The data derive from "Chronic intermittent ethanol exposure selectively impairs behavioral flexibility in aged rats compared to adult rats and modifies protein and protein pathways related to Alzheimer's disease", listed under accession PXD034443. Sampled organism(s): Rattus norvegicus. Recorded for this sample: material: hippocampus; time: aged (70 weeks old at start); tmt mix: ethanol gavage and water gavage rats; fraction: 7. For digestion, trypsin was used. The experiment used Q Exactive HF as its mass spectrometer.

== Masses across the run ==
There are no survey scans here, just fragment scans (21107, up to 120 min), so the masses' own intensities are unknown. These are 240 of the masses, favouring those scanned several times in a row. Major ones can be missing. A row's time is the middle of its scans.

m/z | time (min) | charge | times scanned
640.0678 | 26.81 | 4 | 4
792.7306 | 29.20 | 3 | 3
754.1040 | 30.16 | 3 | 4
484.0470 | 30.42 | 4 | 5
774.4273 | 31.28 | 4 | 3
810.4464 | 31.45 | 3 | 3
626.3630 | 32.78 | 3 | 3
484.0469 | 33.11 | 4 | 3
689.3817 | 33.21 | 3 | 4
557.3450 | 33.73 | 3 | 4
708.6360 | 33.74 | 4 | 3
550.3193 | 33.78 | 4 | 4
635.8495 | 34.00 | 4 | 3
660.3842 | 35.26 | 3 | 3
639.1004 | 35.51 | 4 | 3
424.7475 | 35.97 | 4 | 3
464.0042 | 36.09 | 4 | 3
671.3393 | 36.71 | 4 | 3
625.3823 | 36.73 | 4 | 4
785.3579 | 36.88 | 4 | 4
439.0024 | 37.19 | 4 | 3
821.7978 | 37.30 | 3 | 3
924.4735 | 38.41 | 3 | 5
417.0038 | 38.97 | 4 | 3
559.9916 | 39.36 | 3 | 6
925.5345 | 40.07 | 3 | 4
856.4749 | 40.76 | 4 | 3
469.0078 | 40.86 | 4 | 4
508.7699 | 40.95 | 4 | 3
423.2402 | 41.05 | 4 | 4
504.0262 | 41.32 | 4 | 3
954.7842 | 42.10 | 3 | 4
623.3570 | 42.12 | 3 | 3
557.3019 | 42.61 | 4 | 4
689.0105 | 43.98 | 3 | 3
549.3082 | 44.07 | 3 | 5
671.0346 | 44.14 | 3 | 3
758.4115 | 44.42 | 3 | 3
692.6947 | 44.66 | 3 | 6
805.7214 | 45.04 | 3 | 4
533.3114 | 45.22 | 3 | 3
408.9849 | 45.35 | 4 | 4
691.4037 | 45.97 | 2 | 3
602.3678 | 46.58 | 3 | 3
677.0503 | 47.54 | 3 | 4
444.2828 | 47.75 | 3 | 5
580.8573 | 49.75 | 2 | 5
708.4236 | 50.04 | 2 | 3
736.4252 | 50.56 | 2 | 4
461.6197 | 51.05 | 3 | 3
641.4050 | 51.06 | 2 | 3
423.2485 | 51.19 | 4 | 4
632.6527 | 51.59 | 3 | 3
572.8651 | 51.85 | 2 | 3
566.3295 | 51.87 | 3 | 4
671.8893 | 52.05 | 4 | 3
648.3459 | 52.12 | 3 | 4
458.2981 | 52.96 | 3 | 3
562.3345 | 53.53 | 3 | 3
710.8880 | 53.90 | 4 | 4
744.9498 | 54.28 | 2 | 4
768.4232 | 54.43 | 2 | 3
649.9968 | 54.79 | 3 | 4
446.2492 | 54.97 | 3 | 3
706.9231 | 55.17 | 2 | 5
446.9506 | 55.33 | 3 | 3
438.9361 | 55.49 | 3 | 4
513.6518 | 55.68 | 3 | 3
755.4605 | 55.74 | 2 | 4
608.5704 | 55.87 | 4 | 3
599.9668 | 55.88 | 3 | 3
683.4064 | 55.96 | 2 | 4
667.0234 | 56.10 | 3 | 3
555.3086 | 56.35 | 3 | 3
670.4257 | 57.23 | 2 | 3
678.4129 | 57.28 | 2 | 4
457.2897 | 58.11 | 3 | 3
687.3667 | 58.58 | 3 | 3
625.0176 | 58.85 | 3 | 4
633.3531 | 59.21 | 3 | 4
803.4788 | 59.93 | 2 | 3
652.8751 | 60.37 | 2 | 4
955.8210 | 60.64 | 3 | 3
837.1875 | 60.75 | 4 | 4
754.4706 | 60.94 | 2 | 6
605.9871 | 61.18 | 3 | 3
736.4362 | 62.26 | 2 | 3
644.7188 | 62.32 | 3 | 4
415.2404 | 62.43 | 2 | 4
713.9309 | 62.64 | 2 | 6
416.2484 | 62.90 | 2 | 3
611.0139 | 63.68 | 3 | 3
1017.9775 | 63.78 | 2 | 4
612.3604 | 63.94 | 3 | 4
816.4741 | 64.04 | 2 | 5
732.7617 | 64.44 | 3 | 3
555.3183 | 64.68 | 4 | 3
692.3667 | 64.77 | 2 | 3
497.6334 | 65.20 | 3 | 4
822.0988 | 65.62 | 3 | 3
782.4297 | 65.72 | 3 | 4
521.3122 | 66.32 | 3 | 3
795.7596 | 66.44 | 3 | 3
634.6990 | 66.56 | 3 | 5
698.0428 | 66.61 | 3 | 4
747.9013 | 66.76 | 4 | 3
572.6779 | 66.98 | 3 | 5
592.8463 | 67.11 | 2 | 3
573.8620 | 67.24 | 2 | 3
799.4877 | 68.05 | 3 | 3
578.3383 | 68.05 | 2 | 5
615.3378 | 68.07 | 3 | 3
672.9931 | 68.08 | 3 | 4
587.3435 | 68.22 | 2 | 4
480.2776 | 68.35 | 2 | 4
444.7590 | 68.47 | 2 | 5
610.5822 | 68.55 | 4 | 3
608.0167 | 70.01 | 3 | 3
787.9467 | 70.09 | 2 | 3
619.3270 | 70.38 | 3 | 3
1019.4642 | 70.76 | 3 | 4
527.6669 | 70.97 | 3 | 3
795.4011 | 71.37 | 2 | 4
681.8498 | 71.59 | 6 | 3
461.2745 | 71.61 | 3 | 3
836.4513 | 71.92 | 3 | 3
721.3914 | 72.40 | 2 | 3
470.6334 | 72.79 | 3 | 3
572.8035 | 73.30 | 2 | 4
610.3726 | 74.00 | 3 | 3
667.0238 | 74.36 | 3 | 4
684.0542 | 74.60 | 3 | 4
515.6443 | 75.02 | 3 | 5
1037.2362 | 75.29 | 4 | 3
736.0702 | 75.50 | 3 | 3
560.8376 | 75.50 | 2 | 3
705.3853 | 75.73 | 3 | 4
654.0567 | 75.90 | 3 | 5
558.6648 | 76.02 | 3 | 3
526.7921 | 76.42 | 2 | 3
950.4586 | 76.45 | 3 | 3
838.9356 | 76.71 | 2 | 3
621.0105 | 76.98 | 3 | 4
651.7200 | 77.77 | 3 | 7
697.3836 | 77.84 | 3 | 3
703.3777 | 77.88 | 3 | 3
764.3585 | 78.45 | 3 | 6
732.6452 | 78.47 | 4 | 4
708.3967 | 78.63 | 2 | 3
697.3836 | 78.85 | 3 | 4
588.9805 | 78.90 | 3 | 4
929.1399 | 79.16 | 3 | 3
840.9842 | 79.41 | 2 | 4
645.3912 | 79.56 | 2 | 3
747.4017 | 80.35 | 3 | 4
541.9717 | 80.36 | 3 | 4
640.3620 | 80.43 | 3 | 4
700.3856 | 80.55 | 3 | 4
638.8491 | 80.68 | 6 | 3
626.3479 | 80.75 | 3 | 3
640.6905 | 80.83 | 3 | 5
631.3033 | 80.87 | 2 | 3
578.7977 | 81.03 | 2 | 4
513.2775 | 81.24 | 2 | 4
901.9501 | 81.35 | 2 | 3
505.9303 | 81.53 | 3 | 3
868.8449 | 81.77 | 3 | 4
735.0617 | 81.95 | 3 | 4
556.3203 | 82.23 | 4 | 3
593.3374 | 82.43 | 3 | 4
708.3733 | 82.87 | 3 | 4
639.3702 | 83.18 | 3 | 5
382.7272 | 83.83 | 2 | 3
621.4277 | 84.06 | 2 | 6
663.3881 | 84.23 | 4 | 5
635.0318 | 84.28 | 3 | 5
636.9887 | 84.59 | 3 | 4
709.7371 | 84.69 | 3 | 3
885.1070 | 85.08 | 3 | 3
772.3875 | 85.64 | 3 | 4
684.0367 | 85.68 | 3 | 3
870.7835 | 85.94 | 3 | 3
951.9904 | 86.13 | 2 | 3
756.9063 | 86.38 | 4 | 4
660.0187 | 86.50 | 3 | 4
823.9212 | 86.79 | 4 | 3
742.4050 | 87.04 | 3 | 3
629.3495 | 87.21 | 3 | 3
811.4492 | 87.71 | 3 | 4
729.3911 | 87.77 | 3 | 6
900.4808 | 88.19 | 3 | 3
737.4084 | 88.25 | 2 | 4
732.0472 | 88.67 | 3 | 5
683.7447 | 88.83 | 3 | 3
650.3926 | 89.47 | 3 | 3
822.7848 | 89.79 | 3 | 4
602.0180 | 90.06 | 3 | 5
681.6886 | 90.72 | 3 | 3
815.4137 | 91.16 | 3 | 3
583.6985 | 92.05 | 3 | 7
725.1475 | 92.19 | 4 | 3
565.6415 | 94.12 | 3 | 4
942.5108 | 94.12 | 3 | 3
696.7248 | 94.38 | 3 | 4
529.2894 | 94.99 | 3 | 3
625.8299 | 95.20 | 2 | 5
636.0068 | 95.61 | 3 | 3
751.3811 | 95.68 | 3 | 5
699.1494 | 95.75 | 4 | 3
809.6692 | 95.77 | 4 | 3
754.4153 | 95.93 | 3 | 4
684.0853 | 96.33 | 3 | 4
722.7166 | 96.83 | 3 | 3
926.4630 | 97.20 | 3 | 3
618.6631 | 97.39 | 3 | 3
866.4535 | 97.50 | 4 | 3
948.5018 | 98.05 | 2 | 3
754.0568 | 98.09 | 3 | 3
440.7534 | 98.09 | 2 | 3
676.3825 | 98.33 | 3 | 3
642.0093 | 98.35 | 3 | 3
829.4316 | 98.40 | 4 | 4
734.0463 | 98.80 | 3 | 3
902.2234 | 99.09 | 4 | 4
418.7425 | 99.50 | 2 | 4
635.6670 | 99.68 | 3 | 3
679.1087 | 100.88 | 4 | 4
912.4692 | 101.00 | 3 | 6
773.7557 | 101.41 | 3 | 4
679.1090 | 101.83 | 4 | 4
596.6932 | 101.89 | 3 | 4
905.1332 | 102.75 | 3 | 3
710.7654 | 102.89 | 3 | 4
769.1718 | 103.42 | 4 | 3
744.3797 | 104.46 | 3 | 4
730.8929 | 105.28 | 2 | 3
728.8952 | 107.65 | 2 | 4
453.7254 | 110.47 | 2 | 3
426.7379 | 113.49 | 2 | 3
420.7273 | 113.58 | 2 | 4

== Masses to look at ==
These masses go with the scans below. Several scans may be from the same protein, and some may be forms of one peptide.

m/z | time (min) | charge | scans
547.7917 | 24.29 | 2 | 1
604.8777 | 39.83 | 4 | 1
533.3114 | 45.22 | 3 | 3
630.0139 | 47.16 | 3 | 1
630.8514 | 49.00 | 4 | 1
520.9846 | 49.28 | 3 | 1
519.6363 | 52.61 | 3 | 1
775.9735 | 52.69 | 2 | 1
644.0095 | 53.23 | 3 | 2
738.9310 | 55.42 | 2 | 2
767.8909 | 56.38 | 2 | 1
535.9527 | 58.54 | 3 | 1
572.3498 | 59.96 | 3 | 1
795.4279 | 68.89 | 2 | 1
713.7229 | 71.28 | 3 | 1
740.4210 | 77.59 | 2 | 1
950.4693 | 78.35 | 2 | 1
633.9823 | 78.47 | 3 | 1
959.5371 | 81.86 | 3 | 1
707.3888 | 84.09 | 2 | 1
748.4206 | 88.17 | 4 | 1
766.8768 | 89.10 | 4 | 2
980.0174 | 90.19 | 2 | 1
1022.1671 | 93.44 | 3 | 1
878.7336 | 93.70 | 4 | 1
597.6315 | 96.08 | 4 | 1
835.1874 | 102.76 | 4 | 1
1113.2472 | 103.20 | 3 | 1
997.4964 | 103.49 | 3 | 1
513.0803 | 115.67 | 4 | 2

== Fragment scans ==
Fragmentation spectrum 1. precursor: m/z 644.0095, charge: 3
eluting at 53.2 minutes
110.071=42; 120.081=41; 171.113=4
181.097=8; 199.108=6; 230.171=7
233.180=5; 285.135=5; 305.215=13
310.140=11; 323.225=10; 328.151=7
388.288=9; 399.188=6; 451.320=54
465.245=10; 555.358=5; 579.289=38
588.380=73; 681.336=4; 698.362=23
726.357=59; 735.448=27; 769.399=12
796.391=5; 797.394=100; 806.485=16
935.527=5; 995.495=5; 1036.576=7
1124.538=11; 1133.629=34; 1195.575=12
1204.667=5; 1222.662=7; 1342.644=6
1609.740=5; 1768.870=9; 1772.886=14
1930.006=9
Ranking:
1) (+304.21)-C(+57.02)NFAPTEAFHK(+304.21)	0.99
Source protein: ST8 alpha-N-acetyl-neuraminide alpha-2,8-sialyltransferase 3 (St8sia3, G3V8D0)
Matched peaks: imm(H) (110.071) | imm(F) (120.081) | internal-PT-CO (171.113) | internal-PT-H2O (181.097) | internal-PT (199.108) | internal-FH (285.135) | whole tag (305.215) | internal-PTE-H2O (310.140) | internal-PTE (328.151) | internal-APTE (399.188) | y1 (451.320) | b1 (465.245) | b2 (579.289) | y2 (588.380) | a3 (698.362) | b3 (726.357) | y3 (735.448) | a4 (769.399) | b4 (797.394) | y4 (806.485) | y5 (935.527) | b6 (995.495) | y6 (1036.576) | b7 (1124.538) | y7 (1133.629) | b8 (1195.575) | y8 (1204.667) | b9 (1342.644) | prec (1930.006)

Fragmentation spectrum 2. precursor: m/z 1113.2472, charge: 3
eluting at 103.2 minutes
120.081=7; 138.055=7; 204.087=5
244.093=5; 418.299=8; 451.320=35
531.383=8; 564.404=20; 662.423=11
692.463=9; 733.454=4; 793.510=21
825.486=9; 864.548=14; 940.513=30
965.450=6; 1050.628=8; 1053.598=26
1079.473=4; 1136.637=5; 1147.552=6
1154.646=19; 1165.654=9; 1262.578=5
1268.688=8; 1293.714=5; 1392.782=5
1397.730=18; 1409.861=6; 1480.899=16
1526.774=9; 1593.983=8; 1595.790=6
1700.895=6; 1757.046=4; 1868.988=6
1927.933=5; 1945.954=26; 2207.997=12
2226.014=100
Ranking:
1) (+304.21)-ILMYDITNEESFNAVQDWATQIK(+304.21)	0.99
Source protein: Ras-related protein Rab-3B (Rab3b, Q63941)
Matched peaks: imm(F) (120.081) | internal-NE (244.093) | b1 (418.299) | y1 (451.320) | b2 (531.383) | y2 (564.404) | b3 (662.423) | y3 (692.463) | y4 (793.510) | b4 (825.486) | y5 (864.548) | b5 (940.513) | y6 (1050.628) | b6 (1053.598) | b7-H2O (1136.637) | b7 (1154.646) | y7 (1165.654) | b8 (1268.688) | y8 (1293.714) | y9 (1392.782) | b9 (1397.730) | b10 (1526.774) | b11-H2O (1595.790) | b14-H2O (1927.933) | b14 (1945.954)

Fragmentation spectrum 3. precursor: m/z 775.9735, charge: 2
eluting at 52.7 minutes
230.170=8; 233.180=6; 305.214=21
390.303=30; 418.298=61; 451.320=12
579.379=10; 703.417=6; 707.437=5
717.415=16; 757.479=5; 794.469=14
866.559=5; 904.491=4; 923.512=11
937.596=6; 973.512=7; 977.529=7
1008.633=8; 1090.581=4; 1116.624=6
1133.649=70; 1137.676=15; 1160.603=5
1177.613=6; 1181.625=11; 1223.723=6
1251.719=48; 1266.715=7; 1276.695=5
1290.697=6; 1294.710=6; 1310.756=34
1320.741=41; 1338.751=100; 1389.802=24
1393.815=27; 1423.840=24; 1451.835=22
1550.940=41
Ranking:
1) (+304.21)-IPIESQQK(+304.21)	0.99
Source protein: APC membrane recruitment protein 2 (Amer2, A0A0G2JWK6)
Matched peaks: whole tag (305.214) | a1 (390.303) | b1 (418.298) | y1 (451.320) | y2 (579.379) | y3 (707.437) | b4 (757.479) | y4 (794.469) | y5 (923.512) | y7-NH3 (1116.624) | y7 (1133.649) | prec (1550.940)

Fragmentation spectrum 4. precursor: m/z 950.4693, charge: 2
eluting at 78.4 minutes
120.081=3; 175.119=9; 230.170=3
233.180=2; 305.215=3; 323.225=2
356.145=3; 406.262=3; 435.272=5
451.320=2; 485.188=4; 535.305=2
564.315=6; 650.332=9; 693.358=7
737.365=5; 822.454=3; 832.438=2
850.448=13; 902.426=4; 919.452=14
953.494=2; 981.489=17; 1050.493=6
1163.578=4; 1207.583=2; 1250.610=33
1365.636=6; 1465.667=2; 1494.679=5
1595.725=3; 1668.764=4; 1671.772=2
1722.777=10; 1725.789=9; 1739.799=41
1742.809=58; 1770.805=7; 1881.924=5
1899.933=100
Ranking:
1) (+304.21)-TEDSLMPEEEFLR	0.99
Source protein: Splicing factor 3A subunit 1 (Sf3a1, D3ZQM0)
Matched peaks: imm(F) (120.081) | y1 (175.119) | whole tag (305.215) | internal-PEE (356.145) | b1 (406.262) | y3 (435.272) | internal-PEEE (485.188) | b2 (535.305) | y4 (564.315) | b3 (650.332) | y5 (693.358) | b4 (737.365) | a5 (822.454) | b5-H2O (832.438) | b5 (850.448) | y7-NH3 (902.426) | y7 (919.452) | a6 (953.494) | b6 (981.489) | y8 (1050.493) | y9 (1163.578) | b8 (1207.583) | y10 (1250.610) | y11 (1365.636) | b10 (1465.667) | y12 (1494.679) | prec (1899.933)

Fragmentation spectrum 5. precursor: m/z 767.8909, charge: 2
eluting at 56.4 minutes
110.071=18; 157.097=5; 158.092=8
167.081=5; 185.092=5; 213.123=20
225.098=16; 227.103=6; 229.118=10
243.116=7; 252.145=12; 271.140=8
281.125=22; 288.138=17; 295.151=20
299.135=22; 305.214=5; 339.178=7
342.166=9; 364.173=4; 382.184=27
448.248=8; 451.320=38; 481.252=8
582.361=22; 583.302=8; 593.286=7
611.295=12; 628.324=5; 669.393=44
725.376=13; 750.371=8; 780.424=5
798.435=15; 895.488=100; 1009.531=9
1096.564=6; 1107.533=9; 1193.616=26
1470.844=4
Ranking:
1) (+42.01)-AVEPSNPESMK(+304.21)	0.99
Source protein: Copine 4 (Cpne4, A0ABK0LVU1)
Matched peaks: internal-PS-CO (157.097) | internal-PS-H2O (167.081) | internal-PS (185.092) | b2 (213.123) | internal-EP (227.103) | internal-VE (229.118) | internal-PSN-H2O (281.125) | internal-PSN (299.135) | whole tag (305.214) | b3 (342.166) | y5²⁺ (448.248) | y1 (451.320) | y2 (582.361) | y3 (669.393) | y4-H2O (780.424) | y4 (798.435) | y5 (895.488) | y6 (1009.531) | y7 (1096.564) | y8 (1193.616)

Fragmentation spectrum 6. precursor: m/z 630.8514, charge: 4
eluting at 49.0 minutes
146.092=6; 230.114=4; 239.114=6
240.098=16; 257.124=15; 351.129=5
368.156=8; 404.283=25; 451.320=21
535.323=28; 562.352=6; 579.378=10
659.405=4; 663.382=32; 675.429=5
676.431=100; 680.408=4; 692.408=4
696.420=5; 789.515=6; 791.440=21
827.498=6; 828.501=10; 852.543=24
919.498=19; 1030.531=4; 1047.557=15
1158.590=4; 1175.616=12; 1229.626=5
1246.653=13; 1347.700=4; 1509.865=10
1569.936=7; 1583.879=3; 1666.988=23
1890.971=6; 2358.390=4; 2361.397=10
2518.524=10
Ranking:
1) (+304.21)-VMQQQQQATQQQLPQK(+304.21)	0.99
Source protein: Splicing factor 3A subunit 1 (Sf3a1, D3ZQM0)
Matched peaks: internal-TQ (230.114) | internal-QQ (257.124) | b1 (404.283) | y1 (451.320) | b2 (535.323) | y2-NH3 (562.352) | y2 (579.378) | y3-NH3 (659.405) | b3 (663.382) | y3 (676.431) | y4 (789.515) | b4 (791.440) | b5 (919.498) | b6-NH3 (1030.531) | b6 (1047.557) | b7-NH3 (1158.590) | b7 (1175.616) | b8-NH3 (1229.626) | b8 (1246.653) | b9 (1347.700) | y11-H2O (1583.879)

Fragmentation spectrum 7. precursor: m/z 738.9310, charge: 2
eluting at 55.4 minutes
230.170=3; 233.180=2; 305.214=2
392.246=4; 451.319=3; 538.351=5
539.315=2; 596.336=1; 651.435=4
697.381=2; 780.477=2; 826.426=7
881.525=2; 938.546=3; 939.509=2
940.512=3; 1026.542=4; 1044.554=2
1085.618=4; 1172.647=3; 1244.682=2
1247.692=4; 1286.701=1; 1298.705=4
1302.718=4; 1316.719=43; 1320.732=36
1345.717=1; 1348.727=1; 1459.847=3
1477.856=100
Ranking:
1) (+304.21)-SFGTELSK(+304.21)	0.99
Source protein: ATPase H+ transporting V0 subunit D1 (Atp6v0d1, F7FFW7)
Matched peaks: whole tag (305.214) | b1 (392.246) | y1 (451.319) | y2 (538.351) | b2 (539.315) | b3 (596.336) | y3 (651.435) | b4 (697.381) | y4 (780.477) | b5 (826.426) | y5 (881.525) | y6 (938.546) | b6 (939.509) | b7 (1026.542) | y7 (1085.618)

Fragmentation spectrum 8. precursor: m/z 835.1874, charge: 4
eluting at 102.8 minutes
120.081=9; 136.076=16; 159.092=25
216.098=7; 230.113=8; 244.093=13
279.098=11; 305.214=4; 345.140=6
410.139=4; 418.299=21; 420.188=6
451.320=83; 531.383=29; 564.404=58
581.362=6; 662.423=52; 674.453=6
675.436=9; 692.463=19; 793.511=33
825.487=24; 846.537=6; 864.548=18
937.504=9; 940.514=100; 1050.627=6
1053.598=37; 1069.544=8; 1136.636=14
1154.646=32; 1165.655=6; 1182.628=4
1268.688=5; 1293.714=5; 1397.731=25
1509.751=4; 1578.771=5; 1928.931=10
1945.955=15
Same neutral mass as scan 2, at another charge and at about the same time. Recurring here: scan 2's y1, y2, y3, y4, y5, y6, y7 and y8.
Ranking:
1) (+304.21)-ILMYDITNEESFNAVQDWATQIK(+304.21)	0.99
Source protein: Ras-related protein Rab-3B (Rab3b, Q63941)
Matched peaks: imm(F) (120.081) | imm(Y) (136.076) | imm(W) (159.092) | internal-TN (216.098) | internal-TQ (230.113) | internal-NE (244.093) | internal-YD (279.098) | whole tag (305.214) | internal-TNE (345.140) | internal-MYD (410.139) | b1 (418.299) | internal-SFNA (420.188) | y1 (451.320) | b2 (531.383) | y2 (564.404) | b3 (662.423) | y3-H2O (674.453) | y3-NH3 (675.436) | y3 (692.463) | y4 (793.511) | b4 (825.487) | y5-H2O (846.537) | y5 (864.548) | b5 (940.514) | y6 (1050.627) | b6 (1053.598) | b7-H2O (1136.636) | b7 (1154.646) | y7 (1165.655) | b8 (1268.688) | y8 (1293.714) | b9 (1397.731) | b10-NH3 (1509.751) | b14-NH3 (1928.931) | b14 (1945.955)

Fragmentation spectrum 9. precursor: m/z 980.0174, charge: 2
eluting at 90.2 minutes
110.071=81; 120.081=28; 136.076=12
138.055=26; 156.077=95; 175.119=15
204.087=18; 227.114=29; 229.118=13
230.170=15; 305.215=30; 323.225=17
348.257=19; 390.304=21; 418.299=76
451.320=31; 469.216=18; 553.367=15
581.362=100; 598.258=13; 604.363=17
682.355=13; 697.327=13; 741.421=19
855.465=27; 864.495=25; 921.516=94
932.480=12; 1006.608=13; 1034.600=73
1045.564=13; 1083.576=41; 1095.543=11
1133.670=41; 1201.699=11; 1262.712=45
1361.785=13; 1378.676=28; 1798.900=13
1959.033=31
Ranking:
1) (+304.21)-LYPWGIVEVENQAH	0.99
Source protein: Septin-5 (Septin5, Q9JJM9)
Matched peaks: imm(H) (110.071) | imm(Y) (136.076) | y1 (156.077) | y2 (227.114) | internal-VE (229.118) | whole tag (305.215) | a1 (390.304) | b1 (418.299) | y4 (469.216) | a2 (553.367) | b2 (581.362) | y5 (598.258) | internal-PWGIVE (682.355) | y6 (697.327) | b4 (864.495) | b5 (921.516) | a6 (1006.608) | b6 (1034.600) | y10 (1095.543) | b7 (1133.670) | b8 (1262.712) | b9 (1361.785) | y12 (1378.676) | prec (1959.033)

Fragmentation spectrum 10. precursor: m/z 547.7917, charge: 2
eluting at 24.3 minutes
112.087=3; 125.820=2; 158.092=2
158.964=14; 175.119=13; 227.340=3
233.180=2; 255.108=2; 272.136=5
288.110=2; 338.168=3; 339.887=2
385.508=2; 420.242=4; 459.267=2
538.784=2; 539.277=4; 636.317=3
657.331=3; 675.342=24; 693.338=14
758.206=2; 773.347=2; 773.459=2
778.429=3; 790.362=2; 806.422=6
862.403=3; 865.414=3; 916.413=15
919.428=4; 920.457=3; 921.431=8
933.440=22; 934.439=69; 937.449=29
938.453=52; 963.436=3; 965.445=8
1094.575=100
Ranking:
1) (+304.21)-DESGLNR	0.99
Source protein: Septin-5 (Septin5, Q9JJM9) (or a close relative)
Matched peaks: imm(R-NH3) (112.087) | y1-NH3 (158.092) | y1 (175.119) | y2-NH3 (272.136) | b1 (420.242) | y4 (459.267) | prec-H2O²⁺ (538.784) | prec-NH3²⁺ (539.277) | b3 (636.317) | y6-H2O (657.331) | y6 (675.342) | b4 (693.338) | a5 (778.429) | b5 (806.422) | b6 (920.457) | prec (1094.575)

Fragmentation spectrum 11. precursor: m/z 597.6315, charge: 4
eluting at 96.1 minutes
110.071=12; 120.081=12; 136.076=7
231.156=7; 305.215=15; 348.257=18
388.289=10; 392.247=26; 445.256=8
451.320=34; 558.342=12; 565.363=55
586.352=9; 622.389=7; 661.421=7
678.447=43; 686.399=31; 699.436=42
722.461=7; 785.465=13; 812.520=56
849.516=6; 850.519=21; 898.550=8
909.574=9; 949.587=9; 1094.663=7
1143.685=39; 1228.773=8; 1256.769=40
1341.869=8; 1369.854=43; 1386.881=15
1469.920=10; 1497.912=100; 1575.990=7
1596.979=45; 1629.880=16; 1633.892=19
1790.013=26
Ranking:
1) (+304.21)-SPPILPPHLLQVILNK(+304.21)	0.99
Source protein: 5'-AMP-activated protein kinase subunit beta-2 (Prkab2, Q9QZH4)
Matched peaks: imm(H) (110.071) | whole tag (305.215) | b1 (392.247) | internal-LPPH (445.256) | y1 (451.320) | internal-PPHLL (558.342) | y2 (565.363) | b3 (586.352) | y3-NH3 (661.421) | y3 (678.447) | internal-PPHLLQ (686.399) | b4 (699.436) | b5 (812.520) | b6 (909.574) | b8 (1143.685) | a9 (1228.773) | b9 (1256.769) | b10 (1369.854) | a11 (1469.920) | b11 (1497.912) | y11 (1575.990) | b12 (1596.979)

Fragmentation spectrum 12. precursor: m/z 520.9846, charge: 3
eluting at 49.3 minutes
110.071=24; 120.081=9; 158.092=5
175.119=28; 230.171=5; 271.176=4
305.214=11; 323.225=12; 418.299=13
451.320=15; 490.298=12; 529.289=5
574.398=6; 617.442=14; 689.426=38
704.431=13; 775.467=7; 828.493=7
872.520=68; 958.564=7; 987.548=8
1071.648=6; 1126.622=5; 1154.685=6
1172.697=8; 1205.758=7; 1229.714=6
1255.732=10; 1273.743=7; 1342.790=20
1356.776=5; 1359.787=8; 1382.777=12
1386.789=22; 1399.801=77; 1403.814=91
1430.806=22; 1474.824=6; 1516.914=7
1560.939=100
Ranking:
1) (+304.21)-LRDPATITTLR	0.99
Source protein: Serine/threonine-protein phosphatase 2A 55 kDa regulatory subunit B beta isoform (Ppp2r2b, P36877)
Matched peaks: y1-NH3 (158.092) | y1 (175.119) | y2-NH3 (271.176) | whole tag (305.214) | b1 (418.299) | y4 (490.298) | b2 (574.398) | b3 (689.426) | y6 (704.431) | y7 (775.467) | y8 (872.520) | b6 (958.564) | y9 (987.548) | b7 (1071.648) | y10-NH3 (1126.622) | b8-H2O (1154.685) | b8 (1172.697) | b9-H2O (1255.732) | b9 (1273.743) | prec (1560.939)

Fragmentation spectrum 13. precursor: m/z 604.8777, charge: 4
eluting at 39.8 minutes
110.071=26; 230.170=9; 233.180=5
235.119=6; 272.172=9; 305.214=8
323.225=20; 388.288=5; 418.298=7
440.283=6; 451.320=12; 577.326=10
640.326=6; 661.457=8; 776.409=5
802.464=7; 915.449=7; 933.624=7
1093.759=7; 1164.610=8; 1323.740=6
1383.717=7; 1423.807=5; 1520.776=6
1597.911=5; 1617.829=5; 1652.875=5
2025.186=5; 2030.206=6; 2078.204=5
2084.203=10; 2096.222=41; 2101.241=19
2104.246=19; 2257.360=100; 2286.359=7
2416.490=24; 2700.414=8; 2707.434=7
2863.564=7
Ranking:
1) (+304.21)-EVQDK(+304.21)DK(+304.21)PLK(+304.21)	0.90
Source protein: Nipped-B protein (Nipbl, A0A0G2K0J4)
Matched peaks: whole tag (305.214) | y1 (451.320) | y3 (661.457) | b4 (776.409) | y4 (1093.759) | b6 (1323.740) | prec (2416.490)

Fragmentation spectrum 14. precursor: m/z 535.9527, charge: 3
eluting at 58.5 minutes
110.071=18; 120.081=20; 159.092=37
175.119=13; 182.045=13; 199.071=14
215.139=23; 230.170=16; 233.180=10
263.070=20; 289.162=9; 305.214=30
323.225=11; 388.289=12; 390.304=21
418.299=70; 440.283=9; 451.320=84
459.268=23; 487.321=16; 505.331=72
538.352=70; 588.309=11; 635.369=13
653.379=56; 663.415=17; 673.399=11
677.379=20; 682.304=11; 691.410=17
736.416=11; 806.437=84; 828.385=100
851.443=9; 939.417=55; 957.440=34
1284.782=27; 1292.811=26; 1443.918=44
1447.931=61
Ranking:
1) (+304.21)-ISWDM(+15.99)DSK(+304.21)	0.99
Source protein: Phytanoyl-CoA hydroxylase-interacting protein-like (Phyhipl, Q6AYN4)
Matched peaks: imm(W) (159.092) | internal-DM(+15.99) (263.070) | whole tag (305.214) | a1 (390.304) | b1 (418.299) | y1 (451.320) | b2-H2O (487.321) | b2 (505.331) | y2 (538.352) | y3-H2O (635.369) | y3 (653.379) | a3 (663.415) | b3-H2O (673.399) | b3 (691.410) | y4-CH4SO (736.416) | b4 (806.437) | y5-CH4SO (851.443)

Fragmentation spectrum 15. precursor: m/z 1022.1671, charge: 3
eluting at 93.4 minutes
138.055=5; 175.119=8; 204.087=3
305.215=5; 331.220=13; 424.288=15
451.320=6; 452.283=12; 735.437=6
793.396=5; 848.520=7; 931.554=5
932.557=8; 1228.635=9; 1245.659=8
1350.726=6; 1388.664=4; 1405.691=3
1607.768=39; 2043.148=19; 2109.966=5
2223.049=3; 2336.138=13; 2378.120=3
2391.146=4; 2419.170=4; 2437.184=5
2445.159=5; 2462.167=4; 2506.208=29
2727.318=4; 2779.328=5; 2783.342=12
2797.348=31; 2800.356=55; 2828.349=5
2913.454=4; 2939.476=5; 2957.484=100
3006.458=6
Ranking:
1) (+304.21)-FC(+57.02)TLLGGTTADAM(+15.99)C(+57.02)PILEFEADRR	0.90
Source protein: ATPase H+ transporting V0 subunit D1 (Atp6v0d1, F7FFW7)
Matched peaks: y1 (175.119) | whole tag (305.215) | y2 (331.220) | a1 (424.288) | b1 (452.283) | y6 (793.396) | y10-NH3 (1228.635) | y10 (1245.659) | y11-NH3 (1388.664) | y11 (1405.691) | b19 (2419.170)

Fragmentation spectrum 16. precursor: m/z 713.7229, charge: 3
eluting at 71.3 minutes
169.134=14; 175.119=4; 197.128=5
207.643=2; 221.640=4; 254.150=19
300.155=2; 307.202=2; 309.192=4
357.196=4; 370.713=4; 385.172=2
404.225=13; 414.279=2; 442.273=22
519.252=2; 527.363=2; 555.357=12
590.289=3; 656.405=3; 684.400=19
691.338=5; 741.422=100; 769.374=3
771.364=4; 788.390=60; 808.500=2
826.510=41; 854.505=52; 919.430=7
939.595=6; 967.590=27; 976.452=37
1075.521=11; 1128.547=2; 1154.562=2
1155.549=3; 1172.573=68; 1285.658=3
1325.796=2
Ranking:
1) (+304.21)-HLEGLLPVGMPTADTQR	0.99
Source protein: Sodium-coupled neutral amino acid transporter 3 (Slc38a3, Q9JHZ9)
Matched peaks: internal-PV-CO (169.134) | y1 (175.119) | internal-PV (197.128) | b1²⁺ (221.640) | internal-PVG (254.150) | internal-LEG (300.155) | internal-PTAD (385.172) | y3 (404.225) | a1 (414.279) | b1 (442.273) | y4 (519.252) | a2 (527.363) | b2 (555.357) | y5 (590.289) | a3 (656.405) | b3 (684.400) | y6 (691.338) | b4 (741.422) | y7-NH3 (771.364) | y7 (788.390) | a5 (826.510) | b5 (854.505) | y8 (919.430) | a6 (939.595) | b6 (967.590) | y9 (976.452) | y10 (1075.521) | y11-H2O (1154.562) | y11-NH3 (1155.549) | y11 (1172.573) | y12 (1285.658)

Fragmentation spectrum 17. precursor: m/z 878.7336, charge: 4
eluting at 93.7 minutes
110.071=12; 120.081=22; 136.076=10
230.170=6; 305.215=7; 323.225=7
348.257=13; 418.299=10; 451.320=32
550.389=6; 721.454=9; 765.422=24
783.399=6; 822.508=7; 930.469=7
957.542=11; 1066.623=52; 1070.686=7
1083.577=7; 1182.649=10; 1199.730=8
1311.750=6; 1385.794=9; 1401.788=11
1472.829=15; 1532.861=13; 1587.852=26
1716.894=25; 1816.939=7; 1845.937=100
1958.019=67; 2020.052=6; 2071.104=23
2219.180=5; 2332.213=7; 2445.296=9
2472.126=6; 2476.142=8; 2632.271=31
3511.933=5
Ranking:
1) (+304.21)-SK(+304.21)FVESDADEELLFNIPFTGNVK(+304.21)	0.99
Source protein: PITH domain-containing protein 1 (Pithd1, A0A8I6AJ04)
Matched peaks: imm(F) (120.081) | whole tag (305.215) | y1 (451.320) | y2 (550.389) | y4 (721.454) | y5 (822.508) | y7 (1066.623) | b4 (1070.686) | b5 (1199.730) | b7 (1401.788) | b8 (1472.829) | b9 (1587.852) | b10 (1716.894) | b11 (1845.937) | b14 (2219.180) | prec (3511.933)

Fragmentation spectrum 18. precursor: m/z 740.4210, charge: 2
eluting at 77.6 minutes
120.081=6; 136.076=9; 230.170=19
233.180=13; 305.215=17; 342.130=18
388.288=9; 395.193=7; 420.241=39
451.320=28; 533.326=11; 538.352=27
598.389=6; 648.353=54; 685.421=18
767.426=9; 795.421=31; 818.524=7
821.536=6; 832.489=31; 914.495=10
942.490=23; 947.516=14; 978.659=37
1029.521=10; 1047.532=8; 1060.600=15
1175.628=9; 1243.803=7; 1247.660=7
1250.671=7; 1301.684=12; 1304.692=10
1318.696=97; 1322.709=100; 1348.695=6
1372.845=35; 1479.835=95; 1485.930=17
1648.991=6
Ranking:
1) (+304.21)-DIDFFSK(+304.21)	0.99
Source protein: Similar to CG31653-PA, isoform CRA_a (Bltp3b, A6IFS5)
Matched peaks: imm(F) (120.081) | whole tag (305.215) | b1 (420.241) | y1 (451.320) | b2 (533.326) | y2 (538.352) | b3 (648.353) | y3 (685.421) | a4 (767.426) | b4 (795.421) | y4 (832.489) | a5 (914.495) | b5 (942.490) | y5 (947.516) | b6 (1029.521) | y6 (1060.600) | prec (1479.835)

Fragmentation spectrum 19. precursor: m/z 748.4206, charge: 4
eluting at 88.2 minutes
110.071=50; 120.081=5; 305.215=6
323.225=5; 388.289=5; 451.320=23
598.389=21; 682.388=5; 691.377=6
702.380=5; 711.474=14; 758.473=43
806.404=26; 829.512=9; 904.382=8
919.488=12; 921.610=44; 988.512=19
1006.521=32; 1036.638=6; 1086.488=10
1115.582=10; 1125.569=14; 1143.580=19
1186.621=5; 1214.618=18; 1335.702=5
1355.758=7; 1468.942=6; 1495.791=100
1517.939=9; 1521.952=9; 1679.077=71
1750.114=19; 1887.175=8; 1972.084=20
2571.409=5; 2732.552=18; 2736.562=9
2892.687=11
Ranking:
1) (+304.21)-S(+79.97)MSVDLSHAPLK(+304.21)DPLLFK(+304.21)	0.55
2) (+304.21)-SMS(+79.97)VDLSHAPLK(+304.21)DPLLFK(+304.21)	0.40
Source protein: Similar to CG31653-PA, isoform CRA_a (Bltp3b, A6IFS5)
Matched peaks for the leading candidate: imm(H) (110.071) | imm(F) (120.081) | whole tag (305.215) | y1 (451.320) | y2 (598.389) | b4-H3PO4 (691.377) | y3 (711.474) | internal-PLK(+304.21)D (758.473) | b5-H3PO4 (806.404) | b5 (904.382) | b6-H3PO4 (919.488) | y5 (921.610) | b7-H3PO4 (1006.521) | y6 (1036.638) | b7-H2O (1086.488) | b8-H3PO4 (1143.580) | b9-H3PO4 (1214.618) | y7 (1468.942) | y9 (1679.077) | y10 (1750.114) | y11 (1887.175) | b13-H3PO4 (1972.084)

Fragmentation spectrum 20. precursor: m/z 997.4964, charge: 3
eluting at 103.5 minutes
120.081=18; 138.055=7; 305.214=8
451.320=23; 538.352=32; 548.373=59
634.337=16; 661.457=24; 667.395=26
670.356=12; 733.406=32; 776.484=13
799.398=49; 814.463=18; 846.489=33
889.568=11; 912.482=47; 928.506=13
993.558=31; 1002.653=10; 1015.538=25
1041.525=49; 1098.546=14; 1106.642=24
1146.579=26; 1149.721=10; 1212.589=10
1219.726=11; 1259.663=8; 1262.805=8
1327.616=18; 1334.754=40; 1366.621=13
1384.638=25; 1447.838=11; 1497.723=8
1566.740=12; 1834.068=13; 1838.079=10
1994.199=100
Ranking:
1) (+304.21)-FSMELEGNDGLSFIMSNFESK(+304.21)	0.99
Source protein: Rho GTPase-activating protein 35 (Arhgap35, P81128)
Matched peaks: imm(F) (120.081) | whole tag (305.214) | y1 (451.320) | y2 (538.352) | y3 (667.395) | b3 (670.356) | b4 (799.398) | y4 (814.463) | b5 (912.482) | y5 (928.506) | y6 (1015.538) | b6 (1041.525) | b7 (1098.546) | y7 (1146.579) | b8 (1212.589) | y8 (1259.663) | b9 (1327.616) | b10-H2O (1366.621) | b10 (1384.638) | b11 (1497.723) | b12-H2O (1566.740)

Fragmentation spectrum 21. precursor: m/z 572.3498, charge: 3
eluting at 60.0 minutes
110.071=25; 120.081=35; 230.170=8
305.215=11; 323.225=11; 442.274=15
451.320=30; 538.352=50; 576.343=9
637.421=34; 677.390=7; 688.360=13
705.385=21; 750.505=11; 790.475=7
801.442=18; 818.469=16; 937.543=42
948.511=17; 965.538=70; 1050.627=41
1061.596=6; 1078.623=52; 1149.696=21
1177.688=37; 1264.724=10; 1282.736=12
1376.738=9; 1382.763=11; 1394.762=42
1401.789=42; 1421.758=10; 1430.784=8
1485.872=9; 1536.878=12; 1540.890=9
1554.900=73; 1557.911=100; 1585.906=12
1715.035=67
Ranking:
1) (+304.21)-RDELFIVSK(+304.21)	0.85
2) (+304.21)-REDLFIVSK(+304.21)	0.10
Source protein: 1,5-anhydro-D-fructose reductase (Akr1e2, Q5U1Y4)
Matched peaks for the leading candidate: imm(F) (120.081) | whole tag (305.215) | y1 (451.320) | y2 (538.352) | b2 (576.343) | y3 (637.421) | a3 (677.390) | b3-NH3 (688.360) | b3 (705.385) | y4 (750.505) | a4 (790.475) | b4-NH3 (801.442) | b4 (818.469) | a5 (937.543) | b5-NH3 (948.511) | b5 (965.538) | a6 (1050.627) | b6-NH3 (1061.596) | b6 (1078.623) | a7 (1149.696) | b7 (1177.688) | b8 (1264.724) | prec (1715.035)

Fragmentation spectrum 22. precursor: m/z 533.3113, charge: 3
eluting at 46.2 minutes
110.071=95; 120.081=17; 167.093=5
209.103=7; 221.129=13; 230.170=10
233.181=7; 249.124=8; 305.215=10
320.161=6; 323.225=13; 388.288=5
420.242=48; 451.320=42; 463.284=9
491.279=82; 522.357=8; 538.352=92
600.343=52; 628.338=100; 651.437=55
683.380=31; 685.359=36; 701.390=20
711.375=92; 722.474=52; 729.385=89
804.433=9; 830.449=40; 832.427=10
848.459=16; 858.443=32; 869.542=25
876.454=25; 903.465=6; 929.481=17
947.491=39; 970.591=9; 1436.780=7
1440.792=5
Ranking:
1) (+304.21)-DAHTFALSK(+304.21)	0.99
Source protein: Rho GTPase-activating protein 35 (Arhgap35, P81128)
Matched peaks: imm(H) (110.071) | imm(F) (120.081) | internal-AH (209.103) | internal-TF-CO (221.129) | internal-TF (249.124) | whole tag (305.215) | internal-TFA (320.161) | b1 (420.242) | y1 (451.320) | a2 (463.284) | b2 (491.279) | y2 (538.352) | a3 (600.343) | b3 (628.338) | y3 (651.437) | a4 (701.390) | b4-H2O (711.375) | y4 (722.474) | b4 (729.385) | a5 (848.459) | b5-H2O (858.443) | y5 (869.542) | b5 (876.454) | b6-H2O (929.481) | b6 (947.491) | y6 (970.591)

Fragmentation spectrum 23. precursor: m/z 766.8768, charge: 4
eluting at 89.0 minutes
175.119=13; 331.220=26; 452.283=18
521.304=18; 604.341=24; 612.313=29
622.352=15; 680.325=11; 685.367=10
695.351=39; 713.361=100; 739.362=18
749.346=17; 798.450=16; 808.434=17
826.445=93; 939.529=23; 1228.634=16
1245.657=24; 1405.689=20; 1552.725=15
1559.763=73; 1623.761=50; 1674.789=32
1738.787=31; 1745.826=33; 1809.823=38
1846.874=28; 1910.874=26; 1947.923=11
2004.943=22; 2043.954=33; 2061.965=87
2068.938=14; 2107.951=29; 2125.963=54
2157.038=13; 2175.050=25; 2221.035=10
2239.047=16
Same neutral mass as scan 15, at another charge, but 4 min earlier. Recurring here: scan 15's b1, y1, y2, y10 and y11.
Ranking:
1) (+304.21)-FC(+57.02)TLLGGTTADAM(+15.99)C(+57.02)PILEFEADRR	0.99
Source protein: ATPase H+ transporting V0 subunit D1 (Atp6v0d1, F7FFW7)
Matched peaks: y1 (175.119) | y2 (331.220) | b1 (452.283) | b2 (612.313) | a3 (685.367) | b3-H2O (695.351) | b3 (713.361) | a4 (798.450) | b4-H2O (808.434) | b4 (826.445) | b5 (939.529) | y10-NH3 (1228.634) | y10 (1245.657) | y11 (1405.689) | y12 (1552.725) | y13-CH4SO (1559.763) | y13 (1623.761) | y14-CH4SO (1674.789) | y14 (1738.787) | y15-CH4SO (1745.826) | y15 (1809.823) | y16-CH4SO (1846.874) | y16 (1910.874) | y17-CH4SO (1947.923) | y18-CH4SO (2004.943) | y19-CH4SO (2061.965) | y18 (2068.938) | y19-H2O (2107.951) | y19 (2125.963) | y20-CH4SO (2175.050) | y20-H2O (2221.035) | y20 (2239.047)

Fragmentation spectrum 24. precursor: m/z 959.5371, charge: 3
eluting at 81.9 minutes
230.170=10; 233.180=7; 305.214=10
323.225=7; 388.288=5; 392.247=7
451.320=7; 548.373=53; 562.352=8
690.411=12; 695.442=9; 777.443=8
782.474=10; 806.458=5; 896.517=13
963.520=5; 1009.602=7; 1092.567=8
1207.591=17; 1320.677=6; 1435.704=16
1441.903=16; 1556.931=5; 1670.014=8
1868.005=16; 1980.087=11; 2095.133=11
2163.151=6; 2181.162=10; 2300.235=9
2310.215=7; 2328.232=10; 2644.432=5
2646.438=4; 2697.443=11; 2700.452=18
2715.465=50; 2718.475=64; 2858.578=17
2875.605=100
Ranking:
1) (+304.21)-SGLQSWEDIDK(+304.21)LNSFPK(+304.21)	0.99
Source protein: Tubulin-specific chaperone cofactor E-like protein (Tbcel, Q5PQJ7)
Matched peaks: whole tag (305.214) | b1 (392.247) | y1 (451.320) | y2 (548.373) | b3 (562.352) | b4 (690.411) | y3 (695.442) | b5 (777.443) | y4 (782.474) | y5 (896.517) | b6 (963.520) | y6 (1009.602) | b7 (1092.567) | b8 (1207.591) | b9 (1320.677) | b10 (1435.704) | y7 (1441.903) | y8 (1556.931) | y9 (1670.014) | b11 (1868.005) | b13 (2095.133)

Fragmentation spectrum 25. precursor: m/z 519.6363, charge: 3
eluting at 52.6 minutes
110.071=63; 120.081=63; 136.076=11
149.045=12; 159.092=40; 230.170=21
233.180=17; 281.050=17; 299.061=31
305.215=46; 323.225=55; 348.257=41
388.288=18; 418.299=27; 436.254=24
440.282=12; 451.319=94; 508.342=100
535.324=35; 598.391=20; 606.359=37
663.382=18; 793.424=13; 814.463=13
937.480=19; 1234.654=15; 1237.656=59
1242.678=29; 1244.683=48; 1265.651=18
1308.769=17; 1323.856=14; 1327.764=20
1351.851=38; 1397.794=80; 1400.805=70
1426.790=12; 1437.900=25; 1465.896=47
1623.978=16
Ranking:
1) (+304.21)-MVAGESGLGK(+304.21)	0.99
Source protein: Septin-5 (Septin5, Q9JJM9) (or a close relative)
Matched peaks: whole tag (305.215) | b1 (436.254) | y1 (451.319) | y2 (508.342) | b2 (535.324) | b3 (606.359) | b4 (663.382)

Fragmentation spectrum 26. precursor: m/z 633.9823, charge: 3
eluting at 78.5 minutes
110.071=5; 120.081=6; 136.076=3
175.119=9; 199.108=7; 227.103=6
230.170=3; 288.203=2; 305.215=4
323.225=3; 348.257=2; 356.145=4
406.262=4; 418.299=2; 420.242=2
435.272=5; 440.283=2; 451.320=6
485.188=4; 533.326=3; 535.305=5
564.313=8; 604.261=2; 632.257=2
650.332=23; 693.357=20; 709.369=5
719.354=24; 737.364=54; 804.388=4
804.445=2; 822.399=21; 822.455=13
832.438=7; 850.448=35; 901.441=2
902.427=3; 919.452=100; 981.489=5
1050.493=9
The same neutral mass as scan 4, in a different charge state and at about the same time. The peaks in common include scan 4's b5, b6, y1, y3, y4, y5, y7 and y8.
Ranking:
1) (+304.21)-TEDSLMPEEEFLR	0.99
Source protein: Splicing factor 3A subunit 1 (Sf3a1, D3ZQM0)
Matched peaks: imm(F) (120.081) | y1 (175.119) | internal-PE-CO (199.108) | internal-PE (227.103) | y2 (288.203) | whole tag (305.215) | internal-PEE (356.145) | b1 (406.262) | y3 (435.272) | internal-PEEE (485.188) | b2 (535.305) | y4 (564.313) | internal-PEEEF (632.257) | b3 (650.332) | y5 (693.357) | a4 (709.369) | b4-H2O (719.354) | b4 (737.364) | y6-H2O (804.388) | y6 (822.399) | a5 (822.455) | b5-H2O (832.438) | b5 (850.448) | y7-H2O (901.441) | y7-NH3 (902.427) | y7 (919.452) | b6 (981.489) | y8 (1050.493)

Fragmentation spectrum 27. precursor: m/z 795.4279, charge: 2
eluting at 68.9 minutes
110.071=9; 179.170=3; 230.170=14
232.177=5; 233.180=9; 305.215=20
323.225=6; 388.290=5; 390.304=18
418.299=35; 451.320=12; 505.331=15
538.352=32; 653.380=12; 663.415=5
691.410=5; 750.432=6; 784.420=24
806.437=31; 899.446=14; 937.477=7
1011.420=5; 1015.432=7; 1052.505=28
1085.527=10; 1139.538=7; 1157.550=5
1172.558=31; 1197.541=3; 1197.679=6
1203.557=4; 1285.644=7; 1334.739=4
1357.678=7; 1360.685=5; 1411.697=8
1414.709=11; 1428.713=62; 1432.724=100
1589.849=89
Relative to scan 14, the neutral mass is about 16.00 Da lighter. Recurring here: scan 14's b1, b2, b3, b4, y1, y2 and y3.
Ranking:
1) (+304.21)-ISWDMDSK(+304.21)	0.99
Source protein: Phytanoyl-CoA hydroxylase-interacting protein-like (Phyhipl, Q6AYN4)
Matched peaks: whole tag (305.215) | a1 (390.304) | b1 (418.299) | y1 (451.320) | b2 (505.331) | y2 (538.352) | y3 (653.380) | a3 (663.415) | b3 (691.410) | y4 (784.420) | b4 (806.437) | y5 (899.446) | b5 (937.477) | b6 (1052.505) | y6 (1085.527) | b7 (1139.538) | y7 (1172.558) | prec (1589.849)

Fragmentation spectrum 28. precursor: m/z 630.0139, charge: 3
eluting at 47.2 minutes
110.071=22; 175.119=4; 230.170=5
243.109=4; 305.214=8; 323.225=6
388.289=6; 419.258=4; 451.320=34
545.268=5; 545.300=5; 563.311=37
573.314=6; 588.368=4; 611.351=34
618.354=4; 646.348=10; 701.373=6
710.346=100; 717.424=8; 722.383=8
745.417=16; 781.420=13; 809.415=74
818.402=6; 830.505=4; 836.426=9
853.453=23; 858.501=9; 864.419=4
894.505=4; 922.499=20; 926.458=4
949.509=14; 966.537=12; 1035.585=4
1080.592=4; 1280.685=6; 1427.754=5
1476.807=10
Ranking:
1) (+304.21)-NSGM(+15.99)VILNQC(+57.02)K(+304.21)	0.99
Source protein: Copine 4 (Cpne4, A0ABK0LVU1)
Matched peaks: internal-NQ (243.109) | whole tag (305.214) | b1 (419.258) | y1 (451.320) | b3-H2O (545.300) | b3 (563.311) | y2 (611.351) | b4-CH4SO (646.348) | b4 (710.346) | y3-NH3 (722.383) | b5-CH4SO (745.417) | a5 (781.420) | b5 (809.415) | y4-NH3 (836.426) | y4 (853.453) | b6-CH4SO (858.501) | a6 (894.505) | b6 (922.499) | y5-NH3 (949.509) | y5 (966.537) | b7 (1035.585)

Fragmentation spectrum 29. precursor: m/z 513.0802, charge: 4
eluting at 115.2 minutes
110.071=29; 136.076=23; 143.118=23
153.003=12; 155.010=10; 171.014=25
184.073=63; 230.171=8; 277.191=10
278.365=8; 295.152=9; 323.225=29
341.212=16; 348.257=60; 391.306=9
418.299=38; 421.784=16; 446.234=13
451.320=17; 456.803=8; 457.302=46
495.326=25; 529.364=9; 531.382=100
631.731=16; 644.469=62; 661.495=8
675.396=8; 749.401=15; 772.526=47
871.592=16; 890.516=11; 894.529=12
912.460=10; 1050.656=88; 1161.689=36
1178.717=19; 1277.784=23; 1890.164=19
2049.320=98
Ranking: none found

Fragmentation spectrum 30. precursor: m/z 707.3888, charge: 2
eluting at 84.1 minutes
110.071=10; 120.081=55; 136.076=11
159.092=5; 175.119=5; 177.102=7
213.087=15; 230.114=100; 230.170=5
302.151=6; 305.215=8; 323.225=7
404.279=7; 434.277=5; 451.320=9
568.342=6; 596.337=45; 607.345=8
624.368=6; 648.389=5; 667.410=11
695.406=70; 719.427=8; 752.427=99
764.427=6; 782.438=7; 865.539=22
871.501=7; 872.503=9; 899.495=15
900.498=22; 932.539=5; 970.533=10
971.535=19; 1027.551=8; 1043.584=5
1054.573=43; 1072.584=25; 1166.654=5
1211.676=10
Ranking:
1) (+304.21)-QYVGFATLPN	0.99
Source protein: Septin-5 (Septin5, Q9JJM9)
Matched peaks: imm(F) (120.081) | imm(Y) (136.076) | y2-NH3 (213.087) | y2 (230.114) | whole tag (305.215) | a2 (568.342) | b2 (596.337) | a3 (667.410) | b3 (695.406) | b4 (752.427) | a5 (871.501) | b5 (899.495) | b6 (970.533) | b8-H2O (1166.654)

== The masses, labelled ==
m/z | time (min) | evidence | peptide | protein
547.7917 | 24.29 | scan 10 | (+304.21)-DESGLNR | Septin5 (or a close relative)
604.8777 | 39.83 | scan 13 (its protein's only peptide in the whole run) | (+304.21)-EVQDK(+304.21)DK(+304.21)PLK(+304.21) | Nipbl (rests on one peptide)
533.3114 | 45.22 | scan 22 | (+304.21)-DAHTFALSK(+304.21) | Arhgap35
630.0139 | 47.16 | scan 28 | (+304.21)-NSGM(+15.99)VILNQC(+57.02)K(+304.21) | Cpne4
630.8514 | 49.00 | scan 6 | (+304.21)-VMQQQQQATQQQLPQK(+304.21) | Sf3a1
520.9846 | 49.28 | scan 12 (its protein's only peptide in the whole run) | (+304.21)-LRDPATITTLR | Ppp2r2b (rests on one peptide)
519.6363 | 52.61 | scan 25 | (+304.21)-MVAGESGLGK(+304.21) | Septin5 (or a close relative)
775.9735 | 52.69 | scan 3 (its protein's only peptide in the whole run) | (+304.21)-IPIESQQK(+304.21) | Amer2 (rests on one peptide)
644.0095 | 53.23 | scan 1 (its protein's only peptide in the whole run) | (+304.21)-C(+57.02)NFAPTEAFHK(+304.21) | St8sia3 (rests on one peptide)
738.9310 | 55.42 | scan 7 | (+304.21)-SFGTELSK(+304.21) | Atp6v0d1
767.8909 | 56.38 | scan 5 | (+42.01)-AVEPSNPESMK(+304.21) | Cpne4
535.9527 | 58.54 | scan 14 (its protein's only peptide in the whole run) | (+304.21)-ISWDM(+15.99)DSK(+304.21) | Phyhipl (rests on one peptide)
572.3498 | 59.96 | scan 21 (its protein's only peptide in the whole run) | (+304.21)-RDELFIVSK(+304.21) | Akr1e2 (rests on one peptide)
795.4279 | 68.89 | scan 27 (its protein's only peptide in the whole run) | (+304.21)-ISWDMDSK(+304.21) | Phyhipl (rests on one peptide)
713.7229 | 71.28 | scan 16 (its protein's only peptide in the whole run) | (+304.21)-HLEGLLPVGMPTADTQR | Slc38a3 (rests on one peptide)
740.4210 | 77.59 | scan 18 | (+304.21)-DIDFFSK(+304.21) | Bltp3b
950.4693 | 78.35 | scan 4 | (+304.21)-TEDSLMPEEEFLR | Sf3a1
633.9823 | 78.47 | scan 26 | (+304.21)-TEDSLMPEEEFLR | Sf3a1
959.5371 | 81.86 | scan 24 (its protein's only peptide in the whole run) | (+304.21)-SGLQSWEDIDK(+304.21)LNSFPK(+304.21) | Tbcel (rests on one peptide)
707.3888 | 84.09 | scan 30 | (+304.21)-QYVGFATLPN | Septin5
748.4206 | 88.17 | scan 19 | (+304.21)-S(+79.97)MSVDLSHAPLK(+304.21)DPLLFK(+304.21) (site uncertain) | Bltp3b
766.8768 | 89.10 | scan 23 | (+304.21)-FC(+57.02)TLLGGTTADAM(+15.99)C(+57.02)PILEFEADRR | Atp6v0d1
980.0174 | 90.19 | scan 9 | (+304.21)-LYPWGIVEVENQAH | Septin5
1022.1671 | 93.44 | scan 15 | (+304.21)-FC(+57.02)TLLGGTTADAM(+15.99)C(+57.02)PILEFEADRR | Atp6v0d1
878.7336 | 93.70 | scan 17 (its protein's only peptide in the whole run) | (+304.21)-SK(+304.21)FVESDADEELLFNIPFTGNVK(+304.21) | Pithd1 (rests on one peptide)
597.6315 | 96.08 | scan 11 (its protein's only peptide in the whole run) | (+304.21)-SPPILPPHLLQVILNK(+304.21) | Prkab2 (rests on one peptide)
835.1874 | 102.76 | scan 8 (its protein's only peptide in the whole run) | (+304.21)-ILMYDITNEESFNAVQDWATQIK(+304.21) | Rab3b (rests on one peptide)
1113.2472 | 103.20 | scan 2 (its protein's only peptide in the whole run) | (+304.21)-ILMYDITNEESFNAVQDWATQIK(+304.21) | Rab3b (rests on one peptide)
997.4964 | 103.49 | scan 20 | (+304.21)-FSMELEGNDGLSFIMSNFESK(+304.21) | Arhgap35
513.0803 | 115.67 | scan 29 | unknown | -

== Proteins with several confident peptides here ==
- Scans 4, 6 and 26: 2 peptides of Splicing factor 3A subunit 1 (Sf3a1, D3ZQM0). These scans cover residues 116-131 and 685-697 of its 791 residues.
- Scans 5 and 28: 2 peptides of Copine 4 (Cpne4, A0ABK0LVU1). These scans cover residues 2-12 and 297-307 of its 575 residues.
- Scans 7, 15 and 23: 2 peptides of ATPase H+ transporting V0 subunit D1 (Atp6v0d1, F7FFW7). These scans cover residues 258-281 and 289-296 of its 413 residues.
- Scans 9, 10, 25 and 30: 4 peptides of Septin-5 (Septin5, Q9JJM9). These scans cover residues 23-32, 48-57, 139-145 and 264-277 of its 369 residues. 2 of the peptides could also come from a close relative.
- Scans 18 and 19: 2 peptides of Similar to CG31653-PA, isoform CRA_a (Bltp3b, A6IFS5). These scans cover residues 632-638 and 932-949 of its 1467 residues.
- Scans 20 and 22: 2 peptides of Rho GTPase-activating protein 35 (Arhgap35, P81128). These scans cover residues 212-220 and 1013-1033 of its 1499 residues.